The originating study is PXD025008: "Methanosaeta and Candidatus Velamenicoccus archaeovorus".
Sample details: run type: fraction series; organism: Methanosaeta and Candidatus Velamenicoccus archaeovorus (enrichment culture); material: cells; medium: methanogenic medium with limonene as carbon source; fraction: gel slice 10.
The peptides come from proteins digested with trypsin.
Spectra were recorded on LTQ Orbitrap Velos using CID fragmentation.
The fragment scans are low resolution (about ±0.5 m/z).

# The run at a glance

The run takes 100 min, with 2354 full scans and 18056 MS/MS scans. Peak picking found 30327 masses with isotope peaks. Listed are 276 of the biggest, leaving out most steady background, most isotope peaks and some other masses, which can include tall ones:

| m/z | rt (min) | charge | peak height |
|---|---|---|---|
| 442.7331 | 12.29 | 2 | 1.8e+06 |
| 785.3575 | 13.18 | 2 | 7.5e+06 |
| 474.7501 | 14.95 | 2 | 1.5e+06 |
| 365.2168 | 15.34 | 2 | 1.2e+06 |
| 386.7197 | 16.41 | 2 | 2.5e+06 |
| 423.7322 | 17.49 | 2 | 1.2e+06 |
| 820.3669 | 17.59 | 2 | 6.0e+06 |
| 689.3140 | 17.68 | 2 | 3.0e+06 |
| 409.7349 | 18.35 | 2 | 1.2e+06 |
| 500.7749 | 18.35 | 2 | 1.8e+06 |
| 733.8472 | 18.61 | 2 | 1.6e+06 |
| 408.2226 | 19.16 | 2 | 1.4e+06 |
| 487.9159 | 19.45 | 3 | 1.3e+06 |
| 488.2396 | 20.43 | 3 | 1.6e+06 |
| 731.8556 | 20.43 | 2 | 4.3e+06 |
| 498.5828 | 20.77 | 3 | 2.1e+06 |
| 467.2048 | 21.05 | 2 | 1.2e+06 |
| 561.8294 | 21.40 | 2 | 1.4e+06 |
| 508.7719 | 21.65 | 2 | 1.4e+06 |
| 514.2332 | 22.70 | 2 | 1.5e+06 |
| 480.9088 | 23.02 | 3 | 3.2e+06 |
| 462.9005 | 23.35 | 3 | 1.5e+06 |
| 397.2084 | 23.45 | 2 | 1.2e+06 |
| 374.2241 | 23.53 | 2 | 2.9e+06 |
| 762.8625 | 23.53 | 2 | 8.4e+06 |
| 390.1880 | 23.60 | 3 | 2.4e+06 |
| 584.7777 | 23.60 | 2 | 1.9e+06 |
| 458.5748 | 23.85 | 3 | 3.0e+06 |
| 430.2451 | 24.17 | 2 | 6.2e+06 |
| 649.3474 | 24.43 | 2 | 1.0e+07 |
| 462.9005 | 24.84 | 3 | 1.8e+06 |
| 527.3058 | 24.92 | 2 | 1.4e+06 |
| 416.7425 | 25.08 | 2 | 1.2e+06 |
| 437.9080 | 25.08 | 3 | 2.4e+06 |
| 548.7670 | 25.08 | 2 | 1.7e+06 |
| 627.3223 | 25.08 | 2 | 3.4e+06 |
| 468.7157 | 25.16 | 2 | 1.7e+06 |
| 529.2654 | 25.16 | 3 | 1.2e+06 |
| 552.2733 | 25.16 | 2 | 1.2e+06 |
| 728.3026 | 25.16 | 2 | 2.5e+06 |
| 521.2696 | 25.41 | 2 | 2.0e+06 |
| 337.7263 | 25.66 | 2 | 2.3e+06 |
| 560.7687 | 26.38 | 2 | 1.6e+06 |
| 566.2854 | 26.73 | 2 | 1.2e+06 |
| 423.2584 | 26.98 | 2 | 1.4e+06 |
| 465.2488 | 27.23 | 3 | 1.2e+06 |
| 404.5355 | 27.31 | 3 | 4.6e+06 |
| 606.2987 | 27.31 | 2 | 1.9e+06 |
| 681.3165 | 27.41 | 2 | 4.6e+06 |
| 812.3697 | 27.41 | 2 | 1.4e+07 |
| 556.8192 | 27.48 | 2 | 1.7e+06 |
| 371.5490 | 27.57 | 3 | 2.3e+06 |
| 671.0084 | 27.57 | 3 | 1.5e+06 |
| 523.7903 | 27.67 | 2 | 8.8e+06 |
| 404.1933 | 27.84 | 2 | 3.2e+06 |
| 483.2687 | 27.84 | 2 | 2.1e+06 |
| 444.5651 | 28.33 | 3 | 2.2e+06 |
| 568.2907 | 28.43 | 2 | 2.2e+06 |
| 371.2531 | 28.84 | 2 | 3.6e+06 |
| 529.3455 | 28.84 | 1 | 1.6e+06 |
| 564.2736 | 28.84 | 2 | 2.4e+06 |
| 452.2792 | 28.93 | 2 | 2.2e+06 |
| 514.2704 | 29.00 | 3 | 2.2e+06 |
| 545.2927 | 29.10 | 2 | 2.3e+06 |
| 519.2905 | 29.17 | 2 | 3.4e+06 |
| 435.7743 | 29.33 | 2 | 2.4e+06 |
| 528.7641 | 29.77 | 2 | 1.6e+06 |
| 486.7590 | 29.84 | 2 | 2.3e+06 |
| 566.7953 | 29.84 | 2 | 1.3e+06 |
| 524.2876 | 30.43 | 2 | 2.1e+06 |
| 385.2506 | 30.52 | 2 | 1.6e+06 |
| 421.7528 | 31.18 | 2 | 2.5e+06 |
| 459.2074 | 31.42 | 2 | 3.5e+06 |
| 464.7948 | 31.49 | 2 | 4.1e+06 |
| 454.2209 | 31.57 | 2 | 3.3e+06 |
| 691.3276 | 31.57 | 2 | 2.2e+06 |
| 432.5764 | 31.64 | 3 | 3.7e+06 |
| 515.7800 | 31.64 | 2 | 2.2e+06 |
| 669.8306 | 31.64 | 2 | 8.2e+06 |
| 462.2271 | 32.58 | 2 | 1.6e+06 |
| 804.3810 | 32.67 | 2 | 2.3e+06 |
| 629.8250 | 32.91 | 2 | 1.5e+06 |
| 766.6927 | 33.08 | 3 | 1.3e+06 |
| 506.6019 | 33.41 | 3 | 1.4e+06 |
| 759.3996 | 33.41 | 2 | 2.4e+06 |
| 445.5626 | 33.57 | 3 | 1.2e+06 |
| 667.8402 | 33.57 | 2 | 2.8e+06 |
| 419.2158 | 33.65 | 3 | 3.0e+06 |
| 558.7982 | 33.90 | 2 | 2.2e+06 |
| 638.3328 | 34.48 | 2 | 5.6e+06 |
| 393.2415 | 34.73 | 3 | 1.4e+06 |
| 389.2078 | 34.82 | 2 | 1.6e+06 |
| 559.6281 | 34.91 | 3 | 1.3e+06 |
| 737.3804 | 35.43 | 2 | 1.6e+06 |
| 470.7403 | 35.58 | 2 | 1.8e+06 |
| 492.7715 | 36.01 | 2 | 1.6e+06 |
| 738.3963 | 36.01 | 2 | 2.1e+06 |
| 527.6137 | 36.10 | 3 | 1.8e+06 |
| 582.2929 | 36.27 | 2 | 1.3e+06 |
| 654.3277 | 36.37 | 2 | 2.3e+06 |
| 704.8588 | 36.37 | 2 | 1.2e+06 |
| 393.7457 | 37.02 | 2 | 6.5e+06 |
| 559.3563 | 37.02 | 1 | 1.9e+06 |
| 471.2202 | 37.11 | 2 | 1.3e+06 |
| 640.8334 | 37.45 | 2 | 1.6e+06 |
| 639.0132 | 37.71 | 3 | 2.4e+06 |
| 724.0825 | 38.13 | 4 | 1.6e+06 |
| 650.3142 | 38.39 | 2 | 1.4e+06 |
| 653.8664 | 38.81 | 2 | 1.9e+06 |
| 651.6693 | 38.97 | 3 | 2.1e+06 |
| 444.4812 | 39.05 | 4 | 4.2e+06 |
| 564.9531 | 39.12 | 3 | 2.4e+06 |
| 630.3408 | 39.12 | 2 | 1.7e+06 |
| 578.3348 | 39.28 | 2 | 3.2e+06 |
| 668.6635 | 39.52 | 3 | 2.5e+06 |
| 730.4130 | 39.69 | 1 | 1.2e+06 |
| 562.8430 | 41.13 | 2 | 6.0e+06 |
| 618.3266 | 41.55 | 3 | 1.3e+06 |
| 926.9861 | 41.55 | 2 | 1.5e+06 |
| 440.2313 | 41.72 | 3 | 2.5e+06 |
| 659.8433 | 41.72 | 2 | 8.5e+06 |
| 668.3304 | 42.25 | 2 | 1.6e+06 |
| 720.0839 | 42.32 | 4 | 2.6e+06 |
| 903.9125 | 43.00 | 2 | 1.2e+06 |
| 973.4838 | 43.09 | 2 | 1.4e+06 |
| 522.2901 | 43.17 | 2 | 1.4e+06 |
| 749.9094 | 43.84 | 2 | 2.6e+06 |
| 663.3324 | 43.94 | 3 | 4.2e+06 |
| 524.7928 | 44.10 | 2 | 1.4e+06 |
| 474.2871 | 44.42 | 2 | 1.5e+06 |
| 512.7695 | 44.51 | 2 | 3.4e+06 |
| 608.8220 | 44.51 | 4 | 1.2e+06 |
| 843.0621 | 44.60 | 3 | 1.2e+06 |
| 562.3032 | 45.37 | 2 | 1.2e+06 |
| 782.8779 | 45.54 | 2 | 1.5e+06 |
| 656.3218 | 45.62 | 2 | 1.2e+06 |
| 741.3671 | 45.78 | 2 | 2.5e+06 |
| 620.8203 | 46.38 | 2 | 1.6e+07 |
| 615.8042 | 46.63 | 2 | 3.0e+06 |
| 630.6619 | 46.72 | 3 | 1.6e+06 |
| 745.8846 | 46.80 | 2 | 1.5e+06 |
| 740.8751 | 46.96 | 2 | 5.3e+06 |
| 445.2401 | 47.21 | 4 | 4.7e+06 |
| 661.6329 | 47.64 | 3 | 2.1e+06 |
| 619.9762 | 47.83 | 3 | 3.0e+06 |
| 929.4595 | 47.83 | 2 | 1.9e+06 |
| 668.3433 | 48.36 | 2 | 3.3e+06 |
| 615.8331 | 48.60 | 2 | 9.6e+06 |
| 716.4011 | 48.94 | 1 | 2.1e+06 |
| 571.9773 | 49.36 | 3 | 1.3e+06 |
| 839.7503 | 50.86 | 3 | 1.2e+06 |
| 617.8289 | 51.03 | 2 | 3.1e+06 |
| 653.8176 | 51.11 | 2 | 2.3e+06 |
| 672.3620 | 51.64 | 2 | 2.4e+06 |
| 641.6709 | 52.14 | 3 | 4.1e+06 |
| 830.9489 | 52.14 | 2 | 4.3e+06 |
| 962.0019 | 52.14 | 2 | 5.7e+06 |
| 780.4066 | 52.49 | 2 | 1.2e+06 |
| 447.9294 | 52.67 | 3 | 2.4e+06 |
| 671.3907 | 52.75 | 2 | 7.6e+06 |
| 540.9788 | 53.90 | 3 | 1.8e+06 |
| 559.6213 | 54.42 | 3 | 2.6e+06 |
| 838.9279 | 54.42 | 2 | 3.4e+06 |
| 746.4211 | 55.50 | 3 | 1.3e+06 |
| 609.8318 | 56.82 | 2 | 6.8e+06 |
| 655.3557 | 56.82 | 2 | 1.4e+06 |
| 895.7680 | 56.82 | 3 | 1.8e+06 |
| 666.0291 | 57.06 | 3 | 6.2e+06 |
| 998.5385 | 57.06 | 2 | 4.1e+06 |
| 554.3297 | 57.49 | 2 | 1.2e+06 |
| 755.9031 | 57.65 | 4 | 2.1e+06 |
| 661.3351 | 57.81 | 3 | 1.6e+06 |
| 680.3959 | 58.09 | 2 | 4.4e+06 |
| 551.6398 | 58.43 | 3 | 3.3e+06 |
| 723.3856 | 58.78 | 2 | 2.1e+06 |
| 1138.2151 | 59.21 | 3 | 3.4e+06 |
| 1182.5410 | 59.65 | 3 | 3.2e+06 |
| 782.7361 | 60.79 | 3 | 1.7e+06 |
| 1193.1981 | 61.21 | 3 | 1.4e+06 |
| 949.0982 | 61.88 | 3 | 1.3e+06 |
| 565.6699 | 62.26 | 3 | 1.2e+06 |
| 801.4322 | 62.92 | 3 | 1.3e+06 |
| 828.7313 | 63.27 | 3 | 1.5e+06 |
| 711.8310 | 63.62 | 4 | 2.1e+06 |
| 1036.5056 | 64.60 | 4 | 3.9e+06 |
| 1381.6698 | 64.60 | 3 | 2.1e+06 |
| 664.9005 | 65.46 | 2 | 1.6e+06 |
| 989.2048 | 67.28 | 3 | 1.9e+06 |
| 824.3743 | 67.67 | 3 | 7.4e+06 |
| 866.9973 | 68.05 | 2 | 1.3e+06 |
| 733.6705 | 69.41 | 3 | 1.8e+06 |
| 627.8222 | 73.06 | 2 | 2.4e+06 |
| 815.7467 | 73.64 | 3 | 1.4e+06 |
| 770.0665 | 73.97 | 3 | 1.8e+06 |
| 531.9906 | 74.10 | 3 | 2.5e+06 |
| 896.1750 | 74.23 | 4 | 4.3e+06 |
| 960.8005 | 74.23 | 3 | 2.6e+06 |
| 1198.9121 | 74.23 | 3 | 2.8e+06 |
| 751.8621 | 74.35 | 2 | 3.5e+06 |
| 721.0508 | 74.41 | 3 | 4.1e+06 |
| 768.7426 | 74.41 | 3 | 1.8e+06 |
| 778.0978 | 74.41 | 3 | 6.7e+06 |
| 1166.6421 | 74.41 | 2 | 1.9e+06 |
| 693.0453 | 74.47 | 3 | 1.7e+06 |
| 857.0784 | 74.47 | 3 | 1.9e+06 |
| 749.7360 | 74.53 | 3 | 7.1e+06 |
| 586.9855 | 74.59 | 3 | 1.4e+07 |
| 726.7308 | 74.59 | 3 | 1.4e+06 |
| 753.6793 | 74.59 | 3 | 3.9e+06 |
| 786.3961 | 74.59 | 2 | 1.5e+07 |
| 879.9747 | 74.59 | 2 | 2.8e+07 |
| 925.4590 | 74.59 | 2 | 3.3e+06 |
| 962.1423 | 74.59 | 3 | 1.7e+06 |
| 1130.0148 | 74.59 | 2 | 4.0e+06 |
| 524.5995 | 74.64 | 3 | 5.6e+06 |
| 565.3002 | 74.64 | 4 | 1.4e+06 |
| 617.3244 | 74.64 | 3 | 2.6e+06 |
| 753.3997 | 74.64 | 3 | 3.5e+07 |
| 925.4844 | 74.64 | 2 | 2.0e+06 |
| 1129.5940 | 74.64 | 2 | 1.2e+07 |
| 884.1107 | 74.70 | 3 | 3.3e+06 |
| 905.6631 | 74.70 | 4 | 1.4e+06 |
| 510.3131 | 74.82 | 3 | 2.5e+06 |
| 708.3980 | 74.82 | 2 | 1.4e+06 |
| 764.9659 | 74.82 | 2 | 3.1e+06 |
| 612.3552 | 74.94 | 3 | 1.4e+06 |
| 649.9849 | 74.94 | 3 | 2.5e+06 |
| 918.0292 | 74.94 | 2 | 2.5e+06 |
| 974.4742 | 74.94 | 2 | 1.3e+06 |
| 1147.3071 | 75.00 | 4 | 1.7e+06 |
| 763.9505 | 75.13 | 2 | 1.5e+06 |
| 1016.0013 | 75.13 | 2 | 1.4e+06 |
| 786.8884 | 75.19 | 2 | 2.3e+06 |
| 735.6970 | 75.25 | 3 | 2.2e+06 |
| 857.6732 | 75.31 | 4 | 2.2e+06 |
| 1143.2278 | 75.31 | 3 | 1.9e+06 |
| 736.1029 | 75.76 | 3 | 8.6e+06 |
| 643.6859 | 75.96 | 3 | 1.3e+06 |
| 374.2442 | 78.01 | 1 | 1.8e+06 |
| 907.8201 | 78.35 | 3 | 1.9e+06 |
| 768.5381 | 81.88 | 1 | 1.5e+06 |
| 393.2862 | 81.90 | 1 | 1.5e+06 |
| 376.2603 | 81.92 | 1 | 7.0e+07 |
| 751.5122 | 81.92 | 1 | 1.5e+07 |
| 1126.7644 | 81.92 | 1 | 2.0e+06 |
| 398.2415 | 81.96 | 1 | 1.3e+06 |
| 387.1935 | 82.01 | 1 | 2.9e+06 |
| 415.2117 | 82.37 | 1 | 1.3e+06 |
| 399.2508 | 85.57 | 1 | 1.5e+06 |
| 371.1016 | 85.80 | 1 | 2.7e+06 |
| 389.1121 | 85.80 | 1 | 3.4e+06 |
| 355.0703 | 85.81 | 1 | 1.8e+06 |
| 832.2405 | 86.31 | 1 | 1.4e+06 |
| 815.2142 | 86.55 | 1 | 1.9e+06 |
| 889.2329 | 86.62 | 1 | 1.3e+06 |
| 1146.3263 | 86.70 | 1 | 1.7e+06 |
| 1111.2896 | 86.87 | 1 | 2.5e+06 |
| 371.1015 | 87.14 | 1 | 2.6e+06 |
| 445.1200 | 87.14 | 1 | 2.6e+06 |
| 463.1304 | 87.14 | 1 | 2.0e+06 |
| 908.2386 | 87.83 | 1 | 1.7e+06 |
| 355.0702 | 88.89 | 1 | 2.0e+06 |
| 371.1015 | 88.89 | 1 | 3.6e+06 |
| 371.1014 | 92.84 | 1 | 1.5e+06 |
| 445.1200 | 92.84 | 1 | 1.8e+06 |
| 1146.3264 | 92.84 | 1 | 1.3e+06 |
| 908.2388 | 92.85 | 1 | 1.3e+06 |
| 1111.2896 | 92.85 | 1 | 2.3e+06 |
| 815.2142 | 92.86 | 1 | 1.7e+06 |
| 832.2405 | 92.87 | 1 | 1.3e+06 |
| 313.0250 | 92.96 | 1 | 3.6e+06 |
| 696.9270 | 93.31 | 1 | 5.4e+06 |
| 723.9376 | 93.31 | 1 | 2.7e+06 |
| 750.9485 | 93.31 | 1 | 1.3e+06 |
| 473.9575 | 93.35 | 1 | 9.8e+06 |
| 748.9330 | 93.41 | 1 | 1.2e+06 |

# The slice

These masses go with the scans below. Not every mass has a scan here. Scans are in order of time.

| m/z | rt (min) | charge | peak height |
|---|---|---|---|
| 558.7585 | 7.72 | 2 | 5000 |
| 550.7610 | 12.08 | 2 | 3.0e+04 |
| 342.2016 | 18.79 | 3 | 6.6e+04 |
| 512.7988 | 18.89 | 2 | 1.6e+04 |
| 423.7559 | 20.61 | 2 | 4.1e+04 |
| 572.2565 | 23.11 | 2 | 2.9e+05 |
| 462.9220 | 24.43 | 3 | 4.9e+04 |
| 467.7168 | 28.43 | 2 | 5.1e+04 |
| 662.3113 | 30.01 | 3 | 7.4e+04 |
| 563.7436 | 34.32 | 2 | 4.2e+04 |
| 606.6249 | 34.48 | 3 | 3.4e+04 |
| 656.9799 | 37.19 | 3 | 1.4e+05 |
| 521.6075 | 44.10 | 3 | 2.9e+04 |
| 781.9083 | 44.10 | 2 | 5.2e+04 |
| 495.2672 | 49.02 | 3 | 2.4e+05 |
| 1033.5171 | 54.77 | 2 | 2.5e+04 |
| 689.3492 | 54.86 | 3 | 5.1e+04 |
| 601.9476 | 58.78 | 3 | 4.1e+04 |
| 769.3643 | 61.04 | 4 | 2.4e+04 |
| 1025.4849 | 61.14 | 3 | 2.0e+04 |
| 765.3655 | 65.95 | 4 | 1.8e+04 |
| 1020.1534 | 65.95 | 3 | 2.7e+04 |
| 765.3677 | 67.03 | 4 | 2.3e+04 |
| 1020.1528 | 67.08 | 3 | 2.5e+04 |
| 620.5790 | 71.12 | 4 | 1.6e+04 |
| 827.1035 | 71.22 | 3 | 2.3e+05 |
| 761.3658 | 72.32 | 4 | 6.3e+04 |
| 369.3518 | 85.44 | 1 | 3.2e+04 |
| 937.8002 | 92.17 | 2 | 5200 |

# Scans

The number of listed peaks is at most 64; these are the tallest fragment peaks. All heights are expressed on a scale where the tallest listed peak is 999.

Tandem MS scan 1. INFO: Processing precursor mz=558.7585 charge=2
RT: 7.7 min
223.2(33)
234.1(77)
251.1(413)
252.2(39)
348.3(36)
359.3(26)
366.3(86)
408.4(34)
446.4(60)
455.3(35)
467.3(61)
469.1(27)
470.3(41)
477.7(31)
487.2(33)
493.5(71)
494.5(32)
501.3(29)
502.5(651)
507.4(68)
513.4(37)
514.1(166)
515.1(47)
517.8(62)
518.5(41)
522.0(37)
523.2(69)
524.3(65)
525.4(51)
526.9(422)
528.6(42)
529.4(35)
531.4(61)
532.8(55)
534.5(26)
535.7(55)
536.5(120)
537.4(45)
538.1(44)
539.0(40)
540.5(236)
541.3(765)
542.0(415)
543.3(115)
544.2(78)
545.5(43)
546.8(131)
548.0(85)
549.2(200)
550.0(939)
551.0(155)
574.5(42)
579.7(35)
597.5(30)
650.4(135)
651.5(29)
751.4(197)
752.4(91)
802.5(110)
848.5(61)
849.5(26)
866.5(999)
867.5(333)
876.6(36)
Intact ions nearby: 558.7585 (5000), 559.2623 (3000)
Annotation: y3 = 359.3; y4 = 446.4; y6 = 650.4; y7 = 751.4; y8 = 866.5; y9^2 = 502.5; b2 = 251.1; b3 = 366.3; b4 = 467.3; b5 = 524.3; y8-H2O = 848.5; b3-H2O = 348.3; a2 = 223.2; precursor-H2O^2 = 550.0; y6+i = 651.5; y7+i = 752.4; y8+i = 867.5
Best match: LHDTGM[+15.9949]SPSR - secure

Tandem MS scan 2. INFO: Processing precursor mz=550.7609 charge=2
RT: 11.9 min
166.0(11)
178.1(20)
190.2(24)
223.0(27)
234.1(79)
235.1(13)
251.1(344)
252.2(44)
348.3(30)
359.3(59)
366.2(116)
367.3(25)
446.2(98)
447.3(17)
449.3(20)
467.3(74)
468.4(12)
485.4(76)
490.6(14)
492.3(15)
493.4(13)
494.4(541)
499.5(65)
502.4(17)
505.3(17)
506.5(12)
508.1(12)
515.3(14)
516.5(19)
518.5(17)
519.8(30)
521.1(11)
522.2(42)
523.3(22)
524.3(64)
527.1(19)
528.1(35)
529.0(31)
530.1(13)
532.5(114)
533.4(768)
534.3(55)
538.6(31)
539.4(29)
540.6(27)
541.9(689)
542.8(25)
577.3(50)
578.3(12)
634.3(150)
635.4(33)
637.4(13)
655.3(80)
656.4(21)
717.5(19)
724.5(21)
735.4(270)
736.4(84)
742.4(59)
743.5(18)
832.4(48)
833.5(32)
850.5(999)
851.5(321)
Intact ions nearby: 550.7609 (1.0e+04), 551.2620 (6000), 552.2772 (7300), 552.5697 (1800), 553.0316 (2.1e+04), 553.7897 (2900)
Relative to scan 1, this peptide measures about 16.00 Da lighter. Shared peaks include scan 1's b2, b3, b4, b5, y3 and y4. Shifted by that mass, divided by the ion's charge: that scan's y6 to 634.3, y7 to 735.4, y8 to 850.5, y9^2 to 494.4.
Annotation: y3 = 359.3; y4 = 446.2; y5 = 577.3; y6 = 634.3; y7 = 735.4; y8 = 850.5; y9^2 = 494.4; b2 = 251.1; b3 = 366.2; b4 = 467.3; b5 = 524.3; b6 = 655.3; b7 = 742.4; y8-H2O = 832.4; b3-H2O = 348.3; b4-H2O = 449.3; b7-H2O = 724.5; precursor-H2O^2 = 541.9; b3+i = 367.3; y4+i = 447.3; b4+i = 468.4; y5+i = 578.3; y6+i = 635.4; b6+i = 656.4; y7+i = 736.4; b7+i = 743.5; y8+i = 851.5
Best match: LHDTGMSPSR - secure

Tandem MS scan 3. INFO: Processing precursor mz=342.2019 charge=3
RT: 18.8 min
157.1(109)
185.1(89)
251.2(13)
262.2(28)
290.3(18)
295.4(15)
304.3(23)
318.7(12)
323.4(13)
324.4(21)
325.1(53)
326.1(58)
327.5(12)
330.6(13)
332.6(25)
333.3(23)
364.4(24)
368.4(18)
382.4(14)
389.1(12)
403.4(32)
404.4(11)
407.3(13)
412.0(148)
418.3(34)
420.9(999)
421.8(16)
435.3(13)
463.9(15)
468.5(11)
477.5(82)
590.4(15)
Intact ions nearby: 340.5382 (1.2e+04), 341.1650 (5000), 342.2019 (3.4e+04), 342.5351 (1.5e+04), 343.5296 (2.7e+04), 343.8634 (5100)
Annotation: y2 = 262.2; y4 = 418.3; y7^2 = 364.4; y8^2 = 420.9; y9^2 = 477.5; b2 = 185.1; b6^2 = 304.3; b7^2 = 332.6; y8-H2O^2 = 412.0; a2 or y1-H2O = 157.1
Best match: ALLHATGVSR - secure

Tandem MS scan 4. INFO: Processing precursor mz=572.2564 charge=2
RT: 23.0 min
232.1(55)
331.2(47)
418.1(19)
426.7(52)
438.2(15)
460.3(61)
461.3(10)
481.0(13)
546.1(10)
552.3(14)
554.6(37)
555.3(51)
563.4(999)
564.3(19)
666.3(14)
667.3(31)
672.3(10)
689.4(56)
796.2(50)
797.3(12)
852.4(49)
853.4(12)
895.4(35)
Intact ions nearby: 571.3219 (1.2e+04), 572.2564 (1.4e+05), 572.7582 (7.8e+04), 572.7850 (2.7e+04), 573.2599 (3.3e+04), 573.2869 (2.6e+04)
Annotation: y2 = 232.1; y3 = 331.2; y4 = 460.3; y6 = 689.4; y7 = 852.4; y7^2 = 426.7; b3-NH3 = 438.2; b5-NH3 = 667.3; b6-NH3 = 796.2; b7-NH3 = 895.4; precursor-H2O^2 = 563.4; y4+i = 461.3; b6-NH3+i = 797.3; y7+i = 853.4
Best match: QYYNDEVGR - secure

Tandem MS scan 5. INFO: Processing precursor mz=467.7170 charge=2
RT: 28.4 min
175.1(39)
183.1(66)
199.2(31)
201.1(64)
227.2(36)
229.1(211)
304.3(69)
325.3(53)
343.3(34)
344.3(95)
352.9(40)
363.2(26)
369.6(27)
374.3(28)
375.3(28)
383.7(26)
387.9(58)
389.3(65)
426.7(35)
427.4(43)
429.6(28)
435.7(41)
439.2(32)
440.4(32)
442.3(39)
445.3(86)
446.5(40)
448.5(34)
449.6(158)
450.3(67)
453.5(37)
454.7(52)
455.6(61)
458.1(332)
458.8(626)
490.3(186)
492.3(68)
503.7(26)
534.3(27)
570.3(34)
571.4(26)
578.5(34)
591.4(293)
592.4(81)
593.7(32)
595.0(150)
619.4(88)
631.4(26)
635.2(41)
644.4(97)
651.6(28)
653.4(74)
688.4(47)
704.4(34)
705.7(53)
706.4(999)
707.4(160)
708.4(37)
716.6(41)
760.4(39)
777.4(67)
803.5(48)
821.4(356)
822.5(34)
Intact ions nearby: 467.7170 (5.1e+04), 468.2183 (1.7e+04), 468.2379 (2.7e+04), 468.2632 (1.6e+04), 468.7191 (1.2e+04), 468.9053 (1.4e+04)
Annotation: y1 = 175.1; y2 = 304.3; y3 = 490.3; y4 = 591.4; y5 = 706.4; y6 = 821.4; b2 = 229.1; b3 = 344.3; b4 = 445.3; b5 = 631.4; b6 = 760.4; y5-H2O = 688.4; b4-H2O = 427.4; precursor-H2O^2 = 458.8; y4+i = 592.4; y5+i = 707.4; y6+i = 822.5
Best match: IDDTWER - secure

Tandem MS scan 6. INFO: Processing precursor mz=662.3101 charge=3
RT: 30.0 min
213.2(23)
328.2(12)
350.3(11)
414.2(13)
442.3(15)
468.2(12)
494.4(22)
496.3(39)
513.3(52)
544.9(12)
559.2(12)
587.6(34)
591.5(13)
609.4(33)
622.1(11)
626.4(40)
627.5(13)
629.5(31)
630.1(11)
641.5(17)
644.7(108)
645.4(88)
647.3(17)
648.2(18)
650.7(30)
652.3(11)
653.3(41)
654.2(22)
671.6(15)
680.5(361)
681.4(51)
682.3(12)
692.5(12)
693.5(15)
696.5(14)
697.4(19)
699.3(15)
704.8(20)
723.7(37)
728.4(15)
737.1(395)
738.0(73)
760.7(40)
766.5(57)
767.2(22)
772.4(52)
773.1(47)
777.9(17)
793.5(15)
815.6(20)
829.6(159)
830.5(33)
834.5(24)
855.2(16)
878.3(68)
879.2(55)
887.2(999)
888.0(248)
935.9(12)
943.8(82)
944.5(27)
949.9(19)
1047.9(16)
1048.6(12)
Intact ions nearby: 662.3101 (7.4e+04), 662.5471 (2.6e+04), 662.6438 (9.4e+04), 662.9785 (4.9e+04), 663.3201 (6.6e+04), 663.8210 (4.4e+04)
Annotation: y8^2 = 494.4; y10^2 = 587.6; y11^2 = 644.7; y12^2 = 680.5; y13^2 = 737.1; y14^2 = 772.4; y15^2 = 829.6; y16^2 = 887.2; y17^2 = 943.8; y17^3 = 629.5; b2 = 213.2; b5 = 513.3; b6 = 626.4; b12^2 = 645.4; b5-NH3 = 496.3; b6-NH3 = 609.4; b6+i = 627.5
Best match: VLDNAIAN[+0.9840]GEYKGM[+15.9949]ESEK - favoured

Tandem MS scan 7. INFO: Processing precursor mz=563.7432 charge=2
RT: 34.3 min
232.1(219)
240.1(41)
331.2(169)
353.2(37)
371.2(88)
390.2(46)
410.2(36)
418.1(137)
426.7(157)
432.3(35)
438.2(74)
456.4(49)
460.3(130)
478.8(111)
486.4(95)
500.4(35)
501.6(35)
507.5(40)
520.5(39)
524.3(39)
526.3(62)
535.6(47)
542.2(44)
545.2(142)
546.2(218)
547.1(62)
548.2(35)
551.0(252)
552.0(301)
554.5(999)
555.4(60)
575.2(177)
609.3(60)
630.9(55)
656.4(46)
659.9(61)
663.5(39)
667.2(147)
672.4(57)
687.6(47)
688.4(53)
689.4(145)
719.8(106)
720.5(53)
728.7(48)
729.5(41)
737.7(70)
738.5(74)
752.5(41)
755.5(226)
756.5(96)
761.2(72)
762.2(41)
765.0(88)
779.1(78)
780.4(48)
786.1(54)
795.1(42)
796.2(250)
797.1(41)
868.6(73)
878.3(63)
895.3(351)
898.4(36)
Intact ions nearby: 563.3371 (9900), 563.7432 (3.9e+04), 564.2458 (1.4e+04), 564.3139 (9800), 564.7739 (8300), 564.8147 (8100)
Compared with scan 4, this peptide measures about 17.03 Da lighter. The peaks in common include scan 4's y2, y3, y4, y6 and y7^2.
Annotation: y2 = 232.1; y3 = 331.2; y4 = 460.3; y5 = 575.2; y6 = 689.4; y7^2 = 426.7; b3 = 438.2; b4 = 552.0; b5 = 667.2; b6 = 796.2; b7 = 895.3; b7-NH3 = 878.3; a3 = 410.2; precursor-H2O^2 = 554.5; b6+i = 797.1
Best match: [-17.0265]-QYYNDEVGR - secure

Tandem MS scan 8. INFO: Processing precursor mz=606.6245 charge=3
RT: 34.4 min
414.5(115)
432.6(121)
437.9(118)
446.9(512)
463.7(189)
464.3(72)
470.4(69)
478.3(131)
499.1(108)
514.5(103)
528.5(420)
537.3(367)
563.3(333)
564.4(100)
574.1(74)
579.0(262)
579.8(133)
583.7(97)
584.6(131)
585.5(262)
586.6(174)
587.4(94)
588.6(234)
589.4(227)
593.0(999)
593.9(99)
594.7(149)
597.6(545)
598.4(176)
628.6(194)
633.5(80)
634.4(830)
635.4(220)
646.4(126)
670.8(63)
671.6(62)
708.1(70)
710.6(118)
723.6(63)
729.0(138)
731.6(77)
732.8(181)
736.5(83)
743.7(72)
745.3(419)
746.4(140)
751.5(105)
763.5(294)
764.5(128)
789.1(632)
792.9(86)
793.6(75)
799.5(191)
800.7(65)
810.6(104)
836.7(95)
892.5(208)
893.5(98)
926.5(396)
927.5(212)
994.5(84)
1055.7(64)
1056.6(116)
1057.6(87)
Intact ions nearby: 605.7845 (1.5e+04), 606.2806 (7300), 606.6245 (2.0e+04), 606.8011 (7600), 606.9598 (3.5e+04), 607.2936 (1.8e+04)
Annotation: y5 = 563.3; y6 = 634.4; y7 = 763.5; y8 = 926.5; y9^2 = 537.3; y14^2 = 789.1; b6 = 646.4; b8 = 892.5; b8^2 = 446.9; b9 = 1055.7; b9^2 = 528.5; b10^2 = 593.0; b11^2 = 628.6; b13^2 = 743.7; b14^2 = 792.9; y13-H2O^2 = 731.6; b8-H2O^2 = 437.9; b15^2 or y15-H2O^2 = 836.7; y5+i = 564.4; y6+i = 635.4; y7+i = 764.5; b8+i = 893.5; y8+i = 927.5
Best match: KLPSGYVM[+15.9949]YEAN[+0.9840]DVSK - probable

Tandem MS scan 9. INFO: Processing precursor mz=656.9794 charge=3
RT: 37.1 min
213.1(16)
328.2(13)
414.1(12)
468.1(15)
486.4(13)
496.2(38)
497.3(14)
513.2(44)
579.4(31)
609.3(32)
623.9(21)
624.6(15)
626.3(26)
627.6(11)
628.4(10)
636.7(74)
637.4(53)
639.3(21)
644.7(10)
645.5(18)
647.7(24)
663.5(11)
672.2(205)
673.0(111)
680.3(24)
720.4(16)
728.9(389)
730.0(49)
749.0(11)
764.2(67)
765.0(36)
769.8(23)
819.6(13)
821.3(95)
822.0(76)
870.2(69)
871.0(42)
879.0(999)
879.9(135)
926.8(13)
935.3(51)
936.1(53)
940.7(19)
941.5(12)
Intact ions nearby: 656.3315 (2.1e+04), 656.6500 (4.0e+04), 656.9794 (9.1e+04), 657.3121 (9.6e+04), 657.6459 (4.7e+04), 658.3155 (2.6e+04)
Annotation: y10^2 = 579.4; y12^2 = 672.2; y13^2 = 728.9; y14^2 = 764.2; y15^2 = 821.3; y16^2 = 879.0; y17^2 = 935.3; b5 = 513.2; b6 = 626.3; b5-NH3 = 496.2; b6-NH3 = 609.3; b5-NH3+i = 497.3
Best match: VLDNAIAN[+0.9840]GEYKGMESEK - probable

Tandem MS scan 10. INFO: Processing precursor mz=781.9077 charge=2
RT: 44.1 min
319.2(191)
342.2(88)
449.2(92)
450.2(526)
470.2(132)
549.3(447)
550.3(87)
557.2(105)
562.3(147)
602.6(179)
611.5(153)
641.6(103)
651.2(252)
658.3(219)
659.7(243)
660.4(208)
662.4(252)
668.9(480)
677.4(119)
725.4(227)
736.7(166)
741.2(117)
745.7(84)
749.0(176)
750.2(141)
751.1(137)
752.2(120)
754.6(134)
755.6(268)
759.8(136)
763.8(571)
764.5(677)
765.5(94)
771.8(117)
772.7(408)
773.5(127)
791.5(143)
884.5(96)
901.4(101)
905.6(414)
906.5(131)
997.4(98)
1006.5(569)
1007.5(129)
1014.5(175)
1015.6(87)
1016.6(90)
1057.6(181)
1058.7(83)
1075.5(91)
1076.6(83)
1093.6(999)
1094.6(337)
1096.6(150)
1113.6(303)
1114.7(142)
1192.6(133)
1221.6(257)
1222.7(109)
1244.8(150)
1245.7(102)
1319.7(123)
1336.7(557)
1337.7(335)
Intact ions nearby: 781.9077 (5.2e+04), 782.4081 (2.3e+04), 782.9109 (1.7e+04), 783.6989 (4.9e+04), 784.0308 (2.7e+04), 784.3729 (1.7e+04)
Annotation: y3 = 319.2; y4 = 450.2; y5 = 549.3; y6 = 662.4; y7 = 791.5; y8 = 905.6; y9 = 1006.5; y10 = 1093.6; y11 = 1221.6; y11^2 = 611.5; y12 = 1336.7; y12^2 = 668.9; y13^2 = 725.4; b3 = 342.2; b4 = 470.2; b5 = 557.2; b6 = 658.3; b8 = 901.4; b9 = 1014.5; b10 = 1113.6; b11 = 1244.8; y12-NH3 = 1319.7; b8-NH3 = 884.5; b9-NH3 = 997.4; b10-NH3 = 1096.6; precursor-H2O^2 = 772.7; y5+i = 550.3; y8+i = 906.5; y9+i = 1007.5; b9+i = 1015.6; y10+i = 1094.6; b10+i = 1114.7; y11+i = 1222.7; b11+i = 1245.7; y12+i = 1337.7
Best match: LLDQSTNEIVMTAK - secure

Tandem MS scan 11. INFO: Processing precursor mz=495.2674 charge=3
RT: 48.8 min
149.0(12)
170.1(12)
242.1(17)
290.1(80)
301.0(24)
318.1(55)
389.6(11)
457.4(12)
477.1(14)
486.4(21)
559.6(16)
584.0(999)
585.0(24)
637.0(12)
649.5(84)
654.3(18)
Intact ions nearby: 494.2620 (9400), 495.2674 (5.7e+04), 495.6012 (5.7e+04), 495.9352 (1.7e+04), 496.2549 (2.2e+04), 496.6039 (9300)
Annotation: y10^2 = 584.0; y11^2 = 649.5; b2 = 318.1; b4 = 486.4; a2 = 290.1
Best match: WMPANIWKPNVK - probable

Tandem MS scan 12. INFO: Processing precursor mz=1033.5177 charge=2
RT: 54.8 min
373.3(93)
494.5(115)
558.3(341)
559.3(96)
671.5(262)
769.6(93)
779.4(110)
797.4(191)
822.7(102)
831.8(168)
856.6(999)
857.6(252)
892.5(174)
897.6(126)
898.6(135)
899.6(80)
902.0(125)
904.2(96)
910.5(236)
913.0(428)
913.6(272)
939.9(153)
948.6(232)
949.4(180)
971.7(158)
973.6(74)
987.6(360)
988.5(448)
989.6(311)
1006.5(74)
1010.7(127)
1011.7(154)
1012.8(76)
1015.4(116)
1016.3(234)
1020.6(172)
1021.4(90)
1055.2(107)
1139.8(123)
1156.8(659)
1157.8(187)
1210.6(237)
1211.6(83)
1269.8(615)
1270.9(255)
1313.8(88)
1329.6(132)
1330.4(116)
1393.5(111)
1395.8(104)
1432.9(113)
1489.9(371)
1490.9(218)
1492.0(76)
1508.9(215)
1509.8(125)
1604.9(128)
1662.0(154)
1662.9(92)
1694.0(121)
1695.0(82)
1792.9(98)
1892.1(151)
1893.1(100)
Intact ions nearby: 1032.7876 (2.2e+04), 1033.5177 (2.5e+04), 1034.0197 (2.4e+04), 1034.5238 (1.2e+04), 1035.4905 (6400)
Annotation: y3 = 373.3; y5 = 558.3; y6 = 671.5; y8 = 856.6; y9 = 971.7; y11 = 1156.8; y12 = 1269.8; y13 = 1432.9; y14 = 1489.9; y15 = 1604.9; y16 = 1662.0; y17^2 = 913.0; y18^2 = 948.6; b8 = 797.4; b9 = 910.5; b12 = 1210.6; b14 = 1395.8; b15 = 1508.9; b17 = 1694.0; b18 = 1792.9; b19 = 1892.1; y17-H2O^2 = 904.2; b8-H2O = 779.4; b9-H2O = 892.5; b10-H2O = 1020.6; y8+i = 857.6; y11+i = 1157.8; b12+i = 1211.6; y12+i = 1270.9; y14+i = 1490.9; b15+i = 1509.8; y16+i = 1662.9; b17+i = 1695.0; b19+i = 1893.1
Best match: GLAYGDGYLQGDGQLGQVVR - secure

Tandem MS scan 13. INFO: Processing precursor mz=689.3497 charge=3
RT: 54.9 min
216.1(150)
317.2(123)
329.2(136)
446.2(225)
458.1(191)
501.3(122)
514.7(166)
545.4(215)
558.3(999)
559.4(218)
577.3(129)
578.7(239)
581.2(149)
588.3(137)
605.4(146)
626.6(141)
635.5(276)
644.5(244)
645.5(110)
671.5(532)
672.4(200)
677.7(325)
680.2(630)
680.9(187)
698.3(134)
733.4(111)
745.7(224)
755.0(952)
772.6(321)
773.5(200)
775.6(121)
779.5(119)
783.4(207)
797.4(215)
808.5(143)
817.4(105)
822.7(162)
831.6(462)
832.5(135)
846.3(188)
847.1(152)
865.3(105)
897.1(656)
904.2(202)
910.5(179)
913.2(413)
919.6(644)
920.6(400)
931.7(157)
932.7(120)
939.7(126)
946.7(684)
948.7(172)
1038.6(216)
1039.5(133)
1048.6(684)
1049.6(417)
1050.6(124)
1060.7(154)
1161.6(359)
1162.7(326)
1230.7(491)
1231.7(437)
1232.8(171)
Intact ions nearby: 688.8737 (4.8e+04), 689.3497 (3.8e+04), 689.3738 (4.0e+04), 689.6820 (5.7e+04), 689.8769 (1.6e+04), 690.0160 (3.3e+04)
Same neutral mass as scan 12, in a different charge state and at about the same time. The peaks in common include that scan's b8, b9, y5, y6, y17^2 and y18^2.
Annotation: y4 = 501.3; y5 = 558.3; y6 = 671.5; y10^2 = 514.7; y12^2 = 635.5; y14^2 = 745.7; y16^2 = 831.6; y17^2 = 913.2; y18^2 = 948.7; b6 = 577.3; b8 = 797.4; b9 = 910.5; b10 = 1038.6; b14^2 = 698.3; b15^2 = 755.0; b16^2 = 783.4; b18^2 = 897.1; b19^2 = 946.7; y18-H2O^2 = 939.7; b8-H2O = 779.5; y6+i = 672.4; b10+i = 1039.5
Best match: GLAYGDGYLQGDGQLGQVVR - secure

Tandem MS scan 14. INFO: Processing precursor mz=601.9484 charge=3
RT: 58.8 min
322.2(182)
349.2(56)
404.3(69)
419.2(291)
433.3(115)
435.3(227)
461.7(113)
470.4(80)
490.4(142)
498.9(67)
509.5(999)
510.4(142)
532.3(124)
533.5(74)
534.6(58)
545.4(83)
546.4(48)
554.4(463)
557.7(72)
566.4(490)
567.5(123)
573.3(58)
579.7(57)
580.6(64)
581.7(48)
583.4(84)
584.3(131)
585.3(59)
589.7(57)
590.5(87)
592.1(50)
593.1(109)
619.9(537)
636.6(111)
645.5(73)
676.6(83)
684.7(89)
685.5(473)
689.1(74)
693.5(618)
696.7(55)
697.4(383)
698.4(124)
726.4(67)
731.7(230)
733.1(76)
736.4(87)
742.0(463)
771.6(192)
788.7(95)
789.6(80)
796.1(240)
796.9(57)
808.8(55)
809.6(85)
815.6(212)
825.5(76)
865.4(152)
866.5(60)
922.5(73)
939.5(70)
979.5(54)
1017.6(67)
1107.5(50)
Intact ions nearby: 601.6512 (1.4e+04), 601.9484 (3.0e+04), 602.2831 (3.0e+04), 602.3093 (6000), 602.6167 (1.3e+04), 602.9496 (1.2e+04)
Annotation: y2 = 322.2; y3 = 435.3; y4 = 566.4; y5 = 697.4; y5^2 = 349.2; y6 = 825.5; y8 = 939.5; y8^2 = 470.4; y12^2 = 693.5; y13^2 = 771.6; b3 = 419.2; b5 = 573.3; b6 = 736.4; b7 = 865.4; b7^2 = 433.3; b9 = 979.5; b9^2 = 490.4; b10 = 1107.5; b10^2 = 554.4; b11^2 = 619.9; b12^2 = 685.5; b13^2 = 742.0; b14^2 = 815.6; b10-H2O^2 or a5 = 545.4; y4+i = 567.5; y5+i = 698.4; b7+i = 866.5
Best match: DFRPGYEGGQMMLFR - secure

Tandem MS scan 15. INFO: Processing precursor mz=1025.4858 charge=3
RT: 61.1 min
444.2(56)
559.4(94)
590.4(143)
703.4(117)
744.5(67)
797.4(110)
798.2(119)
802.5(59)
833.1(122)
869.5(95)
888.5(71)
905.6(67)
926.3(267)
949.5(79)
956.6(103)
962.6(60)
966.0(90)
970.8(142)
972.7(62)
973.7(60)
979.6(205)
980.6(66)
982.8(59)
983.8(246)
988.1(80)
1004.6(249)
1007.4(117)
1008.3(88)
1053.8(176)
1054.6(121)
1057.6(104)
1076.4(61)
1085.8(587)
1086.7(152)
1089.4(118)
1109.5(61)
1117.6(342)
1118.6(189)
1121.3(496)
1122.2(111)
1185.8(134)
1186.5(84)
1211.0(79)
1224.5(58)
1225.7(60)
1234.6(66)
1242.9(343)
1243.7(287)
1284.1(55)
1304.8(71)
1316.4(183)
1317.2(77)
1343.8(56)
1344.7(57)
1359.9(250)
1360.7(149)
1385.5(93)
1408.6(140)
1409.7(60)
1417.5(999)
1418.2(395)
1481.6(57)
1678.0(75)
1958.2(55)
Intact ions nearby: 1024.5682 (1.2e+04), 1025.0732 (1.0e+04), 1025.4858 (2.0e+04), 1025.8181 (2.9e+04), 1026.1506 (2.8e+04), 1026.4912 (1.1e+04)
Annotation: y6 = 590.4; y7 = 703.4; y8 = 802.5; y9 = 949.5; y11 = 1117.6; y11^2 = 559.4; y15^2 = 797.4; y16^2 = 833.1; y17^2 = 926.3; y18^2 = 983.8; y20^2 = 1085.8; y21^2 = 1121.3; y22^2 = 1185.8; y24^2 = 1316.4; y25^2 = 1359.9; y26^2 = 1417.5; y27^3 = 988.1; b4 = 444.2; b8 = 905.6; b9 = 962.6; b10 = 1109.5; b11 = 1224.5; b13 = 1481.6; b17^2 = 979.6; b21^2 = 1186.5; b8-NH3 = 888.5; b19-H2O^2 = 1054.6; y23^2 or b22^2 = 1242.9; y11+i = 1118.6
Best match: IQDSFNEAGFDWAGQKYPAM[+15.9949]VLPGM[+15.9949]AAK - secure

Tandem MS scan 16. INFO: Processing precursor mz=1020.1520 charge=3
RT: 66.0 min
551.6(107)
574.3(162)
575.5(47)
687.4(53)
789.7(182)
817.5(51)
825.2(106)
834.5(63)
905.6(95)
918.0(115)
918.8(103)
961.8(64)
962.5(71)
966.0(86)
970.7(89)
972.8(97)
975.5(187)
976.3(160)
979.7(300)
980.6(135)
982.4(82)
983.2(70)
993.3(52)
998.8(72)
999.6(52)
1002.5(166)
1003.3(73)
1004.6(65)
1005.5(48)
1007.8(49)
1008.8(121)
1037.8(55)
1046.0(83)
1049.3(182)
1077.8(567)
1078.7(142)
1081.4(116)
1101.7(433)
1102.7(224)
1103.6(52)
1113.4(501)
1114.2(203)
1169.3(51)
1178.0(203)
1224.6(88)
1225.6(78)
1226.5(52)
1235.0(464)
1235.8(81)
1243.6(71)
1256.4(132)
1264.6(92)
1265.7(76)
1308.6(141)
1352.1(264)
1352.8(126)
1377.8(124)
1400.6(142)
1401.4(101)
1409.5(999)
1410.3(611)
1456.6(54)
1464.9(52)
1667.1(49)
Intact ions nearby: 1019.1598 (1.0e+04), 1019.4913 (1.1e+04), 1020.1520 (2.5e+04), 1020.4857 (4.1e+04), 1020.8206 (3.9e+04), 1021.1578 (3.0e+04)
Relative to scan 15, the neutral mass is about 16.00 Da lighter. The peaks in common include that scan's b8, b9, b11 and b17^2. Shifted by that mass, divided by the ion's charge: scan 15's y6 to 574.3, y7 to 687.4, y11 to 1101.7, y11^2 to 551.6, y15^2 to 789.7.
Annotation: y6 = 574.3; y7 = 687.4; y10 = 1004.6; y11 = 1101.7; y11^2 = 551.6; y12 = 1264.6; y15^2 = 789.7; y16^2 = 825.2; y17^2 = 918.0; y18^2 = 975.5; y19^2 = 1049.3; y20^2 = 1077.8; y21^2 = 1113.4; y23^2 = 1235.0; y24^2 = 1308.6; y25^2 = 1352.1; y26^2 = 1409.5; b8 = 905.6; b9 = 962.5; b11 = 1224.6; b17^2 = 979.7; b27^2 = 1456.6; b17-H2O^2 = 970.7; y6+i = 575.5; y10+i = 1005.5; y11+i = 1102.7; b11+i = 1225.6; y12+i = 1265.7
Best match: IQDSFNEAGFDWAGQKYPAM[+15.9949]VLPGMAAK - secure

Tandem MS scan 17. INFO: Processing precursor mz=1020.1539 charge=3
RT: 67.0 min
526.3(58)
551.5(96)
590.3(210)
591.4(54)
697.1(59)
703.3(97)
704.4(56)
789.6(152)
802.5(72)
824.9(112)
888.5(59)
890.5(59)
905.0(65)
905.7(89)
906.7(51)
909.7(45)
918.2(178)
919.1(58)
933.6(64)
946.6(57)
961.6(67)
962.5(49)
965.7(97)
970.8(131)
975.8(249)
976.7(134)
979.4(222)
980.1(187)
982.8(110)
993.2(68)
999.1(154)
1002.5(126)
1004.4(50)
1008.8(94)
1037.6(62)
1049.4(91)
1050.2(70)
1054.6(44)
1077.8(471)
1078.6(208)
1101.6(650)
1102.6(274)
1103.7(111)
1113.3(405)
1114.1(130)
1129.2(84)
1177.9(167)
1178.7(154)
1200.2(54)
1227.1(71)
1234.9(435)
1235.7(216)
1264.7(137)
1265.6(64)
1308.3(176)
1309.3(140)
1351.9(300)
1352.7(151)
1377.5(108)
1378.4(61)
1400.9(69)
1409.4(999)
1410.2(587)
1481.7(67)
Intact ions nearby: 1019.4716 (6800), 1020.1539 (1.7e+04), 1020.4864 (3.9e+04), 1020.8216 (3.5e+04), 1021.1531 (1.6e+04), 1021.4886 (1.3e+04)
Same precursor as scan 16. A modification may sit on another residue here, which would move the fragments between the two sites. The peaks in common include scan 16's y17^2, y18^2, y19^2, y20^2, y21^2, y24^2, y25^2 and y26^2.
Annotation: y6 = 590.3; y7 = 703.3; y8 = 802.5; y9 = 933.6; y10 = 1004.4; y11 = 1101.6; y11^2 = 551.5; y12 = 1264.7; y13^2 = 697.1; y15^2 = 789.6; y17^2 = 918.2; y18^2 = 975.8; y19^2 = 1049.4; y20^2 = 1077.8; y21^2 = 1113.3; y22^2 = 1177.9; y24^2 = 1308.3; y25^2 = 1351.9; y26^2 = 1409.4; y27^3 = 982.8; b13 = 1481.7; b17^2 = 979.4; b20^2 = 1129.2; b8-NH3 = 888.5; b19-H2O^2 = 1054.6; y16^2 or b15-H2O^2 = 824.9; y23^2 or b22^2 = 1234.9; y7+i = 704.4; y11+i = 1102.6; y12+i = 1265.6
Best match: IQDSFNEAGFDWAGQKYPAMVLPGM[+15.9949]AAK - secure

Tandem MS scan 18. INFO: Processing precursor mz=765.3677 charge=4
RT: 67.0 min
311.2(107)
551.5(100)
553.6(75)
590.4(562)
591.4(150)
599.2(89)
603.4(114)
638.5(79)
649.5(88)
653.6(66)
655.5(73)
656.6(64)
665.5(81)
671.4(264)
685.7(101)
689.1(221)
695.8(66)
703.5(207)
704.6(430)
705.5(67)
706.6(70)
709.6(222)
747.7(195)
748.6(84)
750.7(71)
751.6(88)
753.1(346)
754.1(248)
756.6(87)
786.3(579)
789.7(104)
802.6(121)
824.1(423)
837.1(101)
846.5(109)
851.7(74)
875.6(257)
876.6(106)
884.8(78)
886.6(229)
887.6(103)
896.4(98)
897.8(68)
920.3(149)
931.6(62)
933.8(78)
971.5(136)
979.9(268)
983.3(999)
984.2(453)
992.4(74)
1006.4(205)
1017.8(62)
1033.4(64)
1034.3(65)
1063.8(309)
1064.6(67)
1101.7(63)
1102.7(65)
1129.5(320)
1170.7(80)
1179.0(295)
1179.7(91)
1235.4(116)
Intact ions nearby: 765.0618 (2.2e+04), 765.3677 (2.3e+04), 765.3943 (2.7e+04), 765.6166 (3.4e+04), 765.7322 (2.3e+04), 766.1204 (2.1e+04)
Same neutral mass as scan 17, in a different charge state and at about the same time. The peaks in common include that scan's y6, y7, y8, y9, y11, y11^2 and y15^2.
Annotation: y6 = 590.4; y7 = 703.5; y8 = 802.6; y9 = 933.8; y11 = 1101.7; y11^2 = 551.5; y15^2 = 789.7; b17^2 = 979.9; b19^2 = 1063.8; b21^2 = 1179.0; b22^2 = 1235.4
Best match: IQDSFNEAGFDWAGQKYPAMVLPGM[+15.9949]AAK - probable

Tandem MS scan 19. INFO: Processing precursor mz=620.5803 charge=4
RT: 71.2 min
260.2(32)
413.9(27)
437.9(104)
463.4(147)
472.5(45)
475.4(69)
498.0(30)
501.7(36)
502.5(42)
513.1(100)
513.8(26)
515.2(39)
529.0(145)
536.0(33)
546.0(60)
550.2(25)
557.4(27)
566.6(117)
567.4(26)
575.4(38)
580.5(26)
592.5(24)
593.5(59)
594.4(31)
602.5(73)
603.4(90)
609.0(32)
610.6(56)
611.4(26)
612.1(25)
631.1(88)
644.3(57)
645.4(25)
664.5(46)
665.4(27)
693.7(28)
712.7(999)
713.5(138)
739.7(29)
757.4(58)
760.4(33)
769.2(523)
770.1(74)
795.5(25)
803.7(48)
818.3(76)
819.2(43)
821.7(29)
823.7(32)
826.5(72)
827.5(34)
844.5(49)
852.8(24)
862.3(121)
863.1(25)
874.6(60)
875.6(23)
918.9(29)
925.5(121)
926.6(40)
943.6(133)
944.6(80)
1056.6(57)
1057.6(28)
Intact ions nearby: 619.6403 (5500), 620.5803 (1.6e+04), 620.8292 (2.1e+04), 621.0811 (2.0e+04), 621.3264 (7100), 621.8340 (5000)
Annotation: y5 = 593.5; y6 = 664.5; y8 = 874.6; y8^2 = 437.9; y10^2 = 566.6; y11^2 = 631.1; y12^2 = 712.7; y13^2 = 769.2; y13^3 = 513.1; y15^2 = 862.3; b5 = 515.2; b6 = 644.3; b7 = 757.4; b8 = 844.5; b9 = 943.6; b10 = 1056.6; b10^2 = 529.0; b8-H2O = 826.5; b9-H2O = 925.5; b6+i = 645.4; y8+i = 875.6; b9+i = 944.6; b10+i = 1057.6
Best match: SGQEIELSVLYEEKPLAFADIK - secure

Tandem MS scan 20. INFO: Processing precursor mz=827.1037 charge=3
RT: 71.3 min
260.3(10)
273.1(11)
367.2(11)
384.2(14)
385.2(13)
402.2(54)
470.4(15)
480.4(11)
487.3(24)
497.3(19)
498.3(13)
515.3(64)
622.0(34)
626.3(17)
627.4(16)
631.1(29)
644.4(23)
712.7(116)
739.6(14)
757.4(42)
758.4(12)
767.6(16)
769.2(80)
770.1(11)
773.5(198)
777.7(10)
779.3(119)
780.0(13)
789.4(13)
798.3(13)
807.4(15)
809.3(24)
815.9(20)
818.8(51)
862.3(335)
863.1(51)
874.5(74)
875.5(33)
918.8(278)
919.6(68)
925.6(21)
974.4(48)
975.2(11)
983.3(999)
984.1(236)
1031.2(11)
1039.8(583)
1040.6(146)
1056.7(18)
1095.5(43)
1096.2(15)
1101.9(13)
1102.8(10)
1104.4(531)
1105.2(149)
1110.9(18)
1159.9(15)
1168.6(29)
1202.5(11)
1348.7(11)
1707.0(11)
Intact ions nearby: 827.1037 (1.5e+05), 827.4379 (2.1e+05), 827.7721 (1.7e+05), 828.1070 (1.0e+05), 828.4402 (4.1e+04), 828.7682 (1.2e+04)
Same neutral mass as scan 19, at another charge and at about the same time. Recurring here: scan 19's b5, b6, b7, y8, y11^2, y12^2, y13^2 and y15^2.
Annotation: y8 = 874.5; y11^2 = 631.1; y12^2 = 712.7; y13^2 = 769.2; y14^2 = 818.8; y15^2 = 862.3; y16^2 = 918.8; y17^2 = 983.3; y18^2 = 1039.8; y19^2 = 1104.4; y20^2 = 1168.6; y20^3 = 779.3; b4 = 402.2; b5 = 515.3; b6 = 644.4; b7 = 757.4; b12 = 1348.7; y11-H2O^2 = 622.0; b9-H2O = 925.6; a5 = 487.3; y20-H2O^3 or y20-NH3^3 = 773.5; b7+i = 758.4; y8+i = 875.5
Best match: SGQEIELSVLYEEKPLAFADIK - secure

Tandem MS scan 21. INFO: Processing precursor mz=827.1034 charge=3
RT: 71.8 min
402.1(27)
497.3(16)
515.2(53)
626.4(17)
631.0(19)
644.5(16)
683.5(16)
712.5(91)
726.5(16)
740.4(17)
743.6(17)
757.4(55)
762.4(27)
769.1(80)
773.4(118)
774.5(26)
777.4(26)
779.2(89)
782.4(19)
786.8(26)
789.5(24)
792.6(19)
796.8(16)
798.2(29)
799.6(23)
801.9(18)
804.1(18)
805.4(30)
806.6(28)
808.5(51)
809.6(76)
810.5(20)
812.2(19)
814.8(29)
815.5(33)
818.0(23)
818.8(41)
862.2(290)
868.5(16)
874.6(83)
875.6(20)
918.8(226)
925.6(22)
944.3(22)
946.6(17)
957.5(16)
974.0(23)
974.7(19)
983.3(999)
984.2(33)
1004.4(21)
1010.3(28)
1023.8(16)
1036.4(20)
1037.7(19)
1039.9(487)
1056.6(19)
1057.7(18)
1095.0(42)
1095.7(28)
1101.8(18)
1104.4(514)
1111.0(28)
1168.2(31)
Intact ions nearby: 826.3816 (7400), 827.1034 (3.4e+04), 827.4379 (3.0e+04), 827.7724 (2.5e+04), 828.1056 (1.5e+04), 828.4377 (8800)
The same precursor as scan 20 and at about the same time. The peaks in common include that scan's y14^2, y15^2, y16^2, y17^2, y18^2, y19^2, y20^2 and y20^3.
Annotation: y7 = 777.4; y8 = 874.6; y12^2 = 712.5; y13^2 = 769.1; y14^2 = 818.8; y15^2 = 862.2; y16^2 = 918.8; y17^2 = 983.3; y18^2 = 1039.9; y19^2 = 1104.4; y20^2 = 1168.2; y20^3 = 779.2; b4 = 402.1; b5 = 515.2; b7 = 757.4; y20-H2O^3 = 773.4; b9-H2O = 925.6; y8+i = 875.6
Best match: SGQEIELSVLYEEKPLAFADIK - secure

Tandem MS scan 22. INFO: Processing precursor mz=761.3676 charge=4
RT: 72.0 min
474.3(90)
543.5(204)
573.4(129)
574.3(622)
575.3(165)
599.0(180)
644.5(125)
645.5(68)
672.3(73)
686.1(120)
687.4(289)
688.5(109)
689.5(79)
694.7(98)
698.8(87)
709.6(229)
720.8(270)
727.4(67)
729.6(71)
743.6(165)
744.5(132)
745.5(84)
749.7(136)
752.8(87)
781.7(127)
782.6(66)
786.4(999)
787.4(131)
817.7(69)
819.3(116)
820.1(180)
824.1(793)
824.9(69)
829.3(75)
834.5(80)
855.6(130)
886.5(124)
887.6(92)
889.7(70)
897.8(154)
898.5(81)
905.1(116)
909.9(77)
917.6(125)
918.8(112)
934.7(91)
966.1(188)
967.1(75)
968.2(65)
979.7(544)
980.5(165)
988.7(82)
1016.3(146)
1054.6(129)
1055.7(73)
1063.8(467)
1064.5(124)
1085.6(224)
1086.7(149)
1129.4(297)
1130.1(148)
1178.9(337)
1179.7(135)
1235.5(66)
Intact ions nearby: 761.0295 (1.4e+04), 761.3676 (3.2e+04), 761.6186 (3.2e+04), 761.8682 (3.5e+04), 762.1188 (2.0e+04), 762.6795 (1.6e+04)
Against scan 16, the neutral mass is about 15.99 Da lighter. Recurring here: that scan's b17^2, y6 and y7. Moved by the same mass, divided by the ion's charge: scan 16's y10 to 988.7, y11 to 1085.6, y11^2 to 543.5, y15^2 to 781.7, y17^2 to 909.9.
Annotation: y6 = 574.3; y7 = 687.4; y8 = 786.4; y9 = 917.6; y10 = 988.7; y11 = 1085.6; y11^2 = 543.5; y14^2 = 752.8; y15^2 = 781.7; y17^2 = 909.9; y19^3 = 694.7; y26^3 = 934.7; b16^2 = 897.8; b17^2 = 979.7; b19^2 = 1063.8; b20^2 = 1129.4; b21^2 = 1178.9; b15-H2O^2 = 824.9; y6+i = 575.3; y7+i = 688.5; y8+i = 787.4; y11+i = 1086.7
Best match: IQDSFNEAGFDWAGQKYPAMVLPGMAAK - secure

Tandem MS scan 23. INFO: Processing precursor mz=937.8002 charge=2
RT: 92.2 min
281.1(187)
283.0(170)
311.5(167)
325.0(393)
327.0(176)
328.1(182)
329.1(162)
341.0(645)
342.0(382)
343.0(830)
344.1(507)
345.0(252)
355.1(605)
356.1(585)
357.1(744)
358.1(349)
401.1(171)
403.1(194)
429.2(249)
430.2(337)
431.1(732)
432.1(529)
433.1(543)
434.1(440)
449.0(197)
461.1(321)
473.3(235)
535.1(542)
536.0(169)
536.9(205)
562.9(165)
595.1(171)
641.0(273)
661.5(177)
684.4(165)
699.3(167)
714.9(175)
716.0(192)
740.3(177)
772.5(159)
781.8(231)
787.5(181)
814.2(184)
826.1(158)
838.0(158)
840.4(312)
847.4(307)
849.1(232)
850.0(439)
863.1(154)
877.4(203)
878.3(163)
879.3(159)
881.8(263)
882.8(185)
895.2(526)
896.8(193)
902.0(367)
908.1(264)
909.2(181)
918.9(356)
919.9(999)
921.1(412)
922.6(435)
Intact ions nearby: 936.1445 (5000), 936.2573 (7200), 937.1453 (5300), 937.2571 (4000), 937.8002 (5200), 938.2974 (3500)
Annotation: no assignments
Best match: no reliable match

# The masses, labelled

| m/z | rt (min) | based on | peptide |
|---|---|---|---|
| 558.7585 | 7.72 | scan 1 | LHDTGM[+15.9949]SPSR |
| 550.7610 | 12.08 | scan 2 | LHDTGMSPSR |
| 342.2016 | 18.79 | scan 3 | ALLHATGVSR |
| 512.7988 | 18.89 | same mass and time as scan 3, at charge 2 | ALLHATGVSR |
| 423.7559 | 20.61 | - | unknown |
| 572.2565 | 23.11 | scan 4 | QYYNDEVGR |
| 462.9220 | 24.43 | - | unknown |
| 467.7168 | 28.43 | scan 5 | IDDTWER |
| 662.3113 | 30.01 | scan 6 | VLDNAIAN[+0.9840]GEYKGM[+15.9949]ESEK (uncertain) |
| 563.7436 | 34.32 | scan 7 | [-17.0265]-QYYNDEVGR |
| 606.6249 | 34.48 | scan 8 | KLPSGYVM[+15.9949]YEAN[+0.9840]DVSK |
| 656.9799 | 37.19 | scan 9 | VLDNAIAN[+0.9840]GEYKGMESEK |
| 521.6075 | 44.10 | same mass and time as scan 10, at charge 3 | LLDQSTNEIVMTAK |
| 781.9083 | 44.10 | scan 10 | LLDQSTNEIVMTAK |
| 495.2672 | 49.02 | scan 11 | WMPANIWKPNVK |
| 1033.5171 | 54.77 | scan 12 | GLAYGDGYLQGDGQLGQVVR |
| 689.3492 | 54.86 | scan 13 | GLAYGDGYLQGDGQLGQVVR |
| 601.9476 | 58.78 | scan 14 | DFRPGYEGGQMMLFR |
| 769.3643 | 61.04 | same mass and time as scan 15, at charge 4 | IQDSFNEAGFDWAGQKYPAM[+15.9949]VLPGM[+15.9949]AAK |
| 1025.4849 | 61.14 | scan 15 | IQDSFNEAGFDWAGQKYPAM[+15.9949]VLPGM[+15.9949]AAK |
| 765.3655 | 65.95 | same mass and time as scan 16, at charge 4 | IQDSFNEAGFDWAGQKYPAM[+15.9949]VLPGMAAK |
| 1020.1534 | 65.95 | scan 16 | IQDSFNEAGFDWAGQKYPAM[+15.9949]VLPGMAAK |
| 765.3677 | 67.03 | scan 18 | IQDSFNEAGFDWAGQKYPAMVLPGM[+15.9949]AAK |
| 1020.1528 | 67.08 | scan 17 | IQDSFNEAGFDWAGQKYPAMVLPGM[+15.9949]AAK |
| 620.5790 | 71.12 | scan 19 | SGQEIELSVLYEEKPLAFADIK |
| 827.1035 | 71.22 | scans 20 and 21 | SGQEIELSVLYEEKPLAFADIK |
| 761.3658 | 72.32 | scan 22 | IQDSFNEAGFDWAGQKYPAMVLPGMAAK |
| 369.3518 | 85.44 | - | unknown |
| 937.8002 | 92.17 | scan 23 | unknown |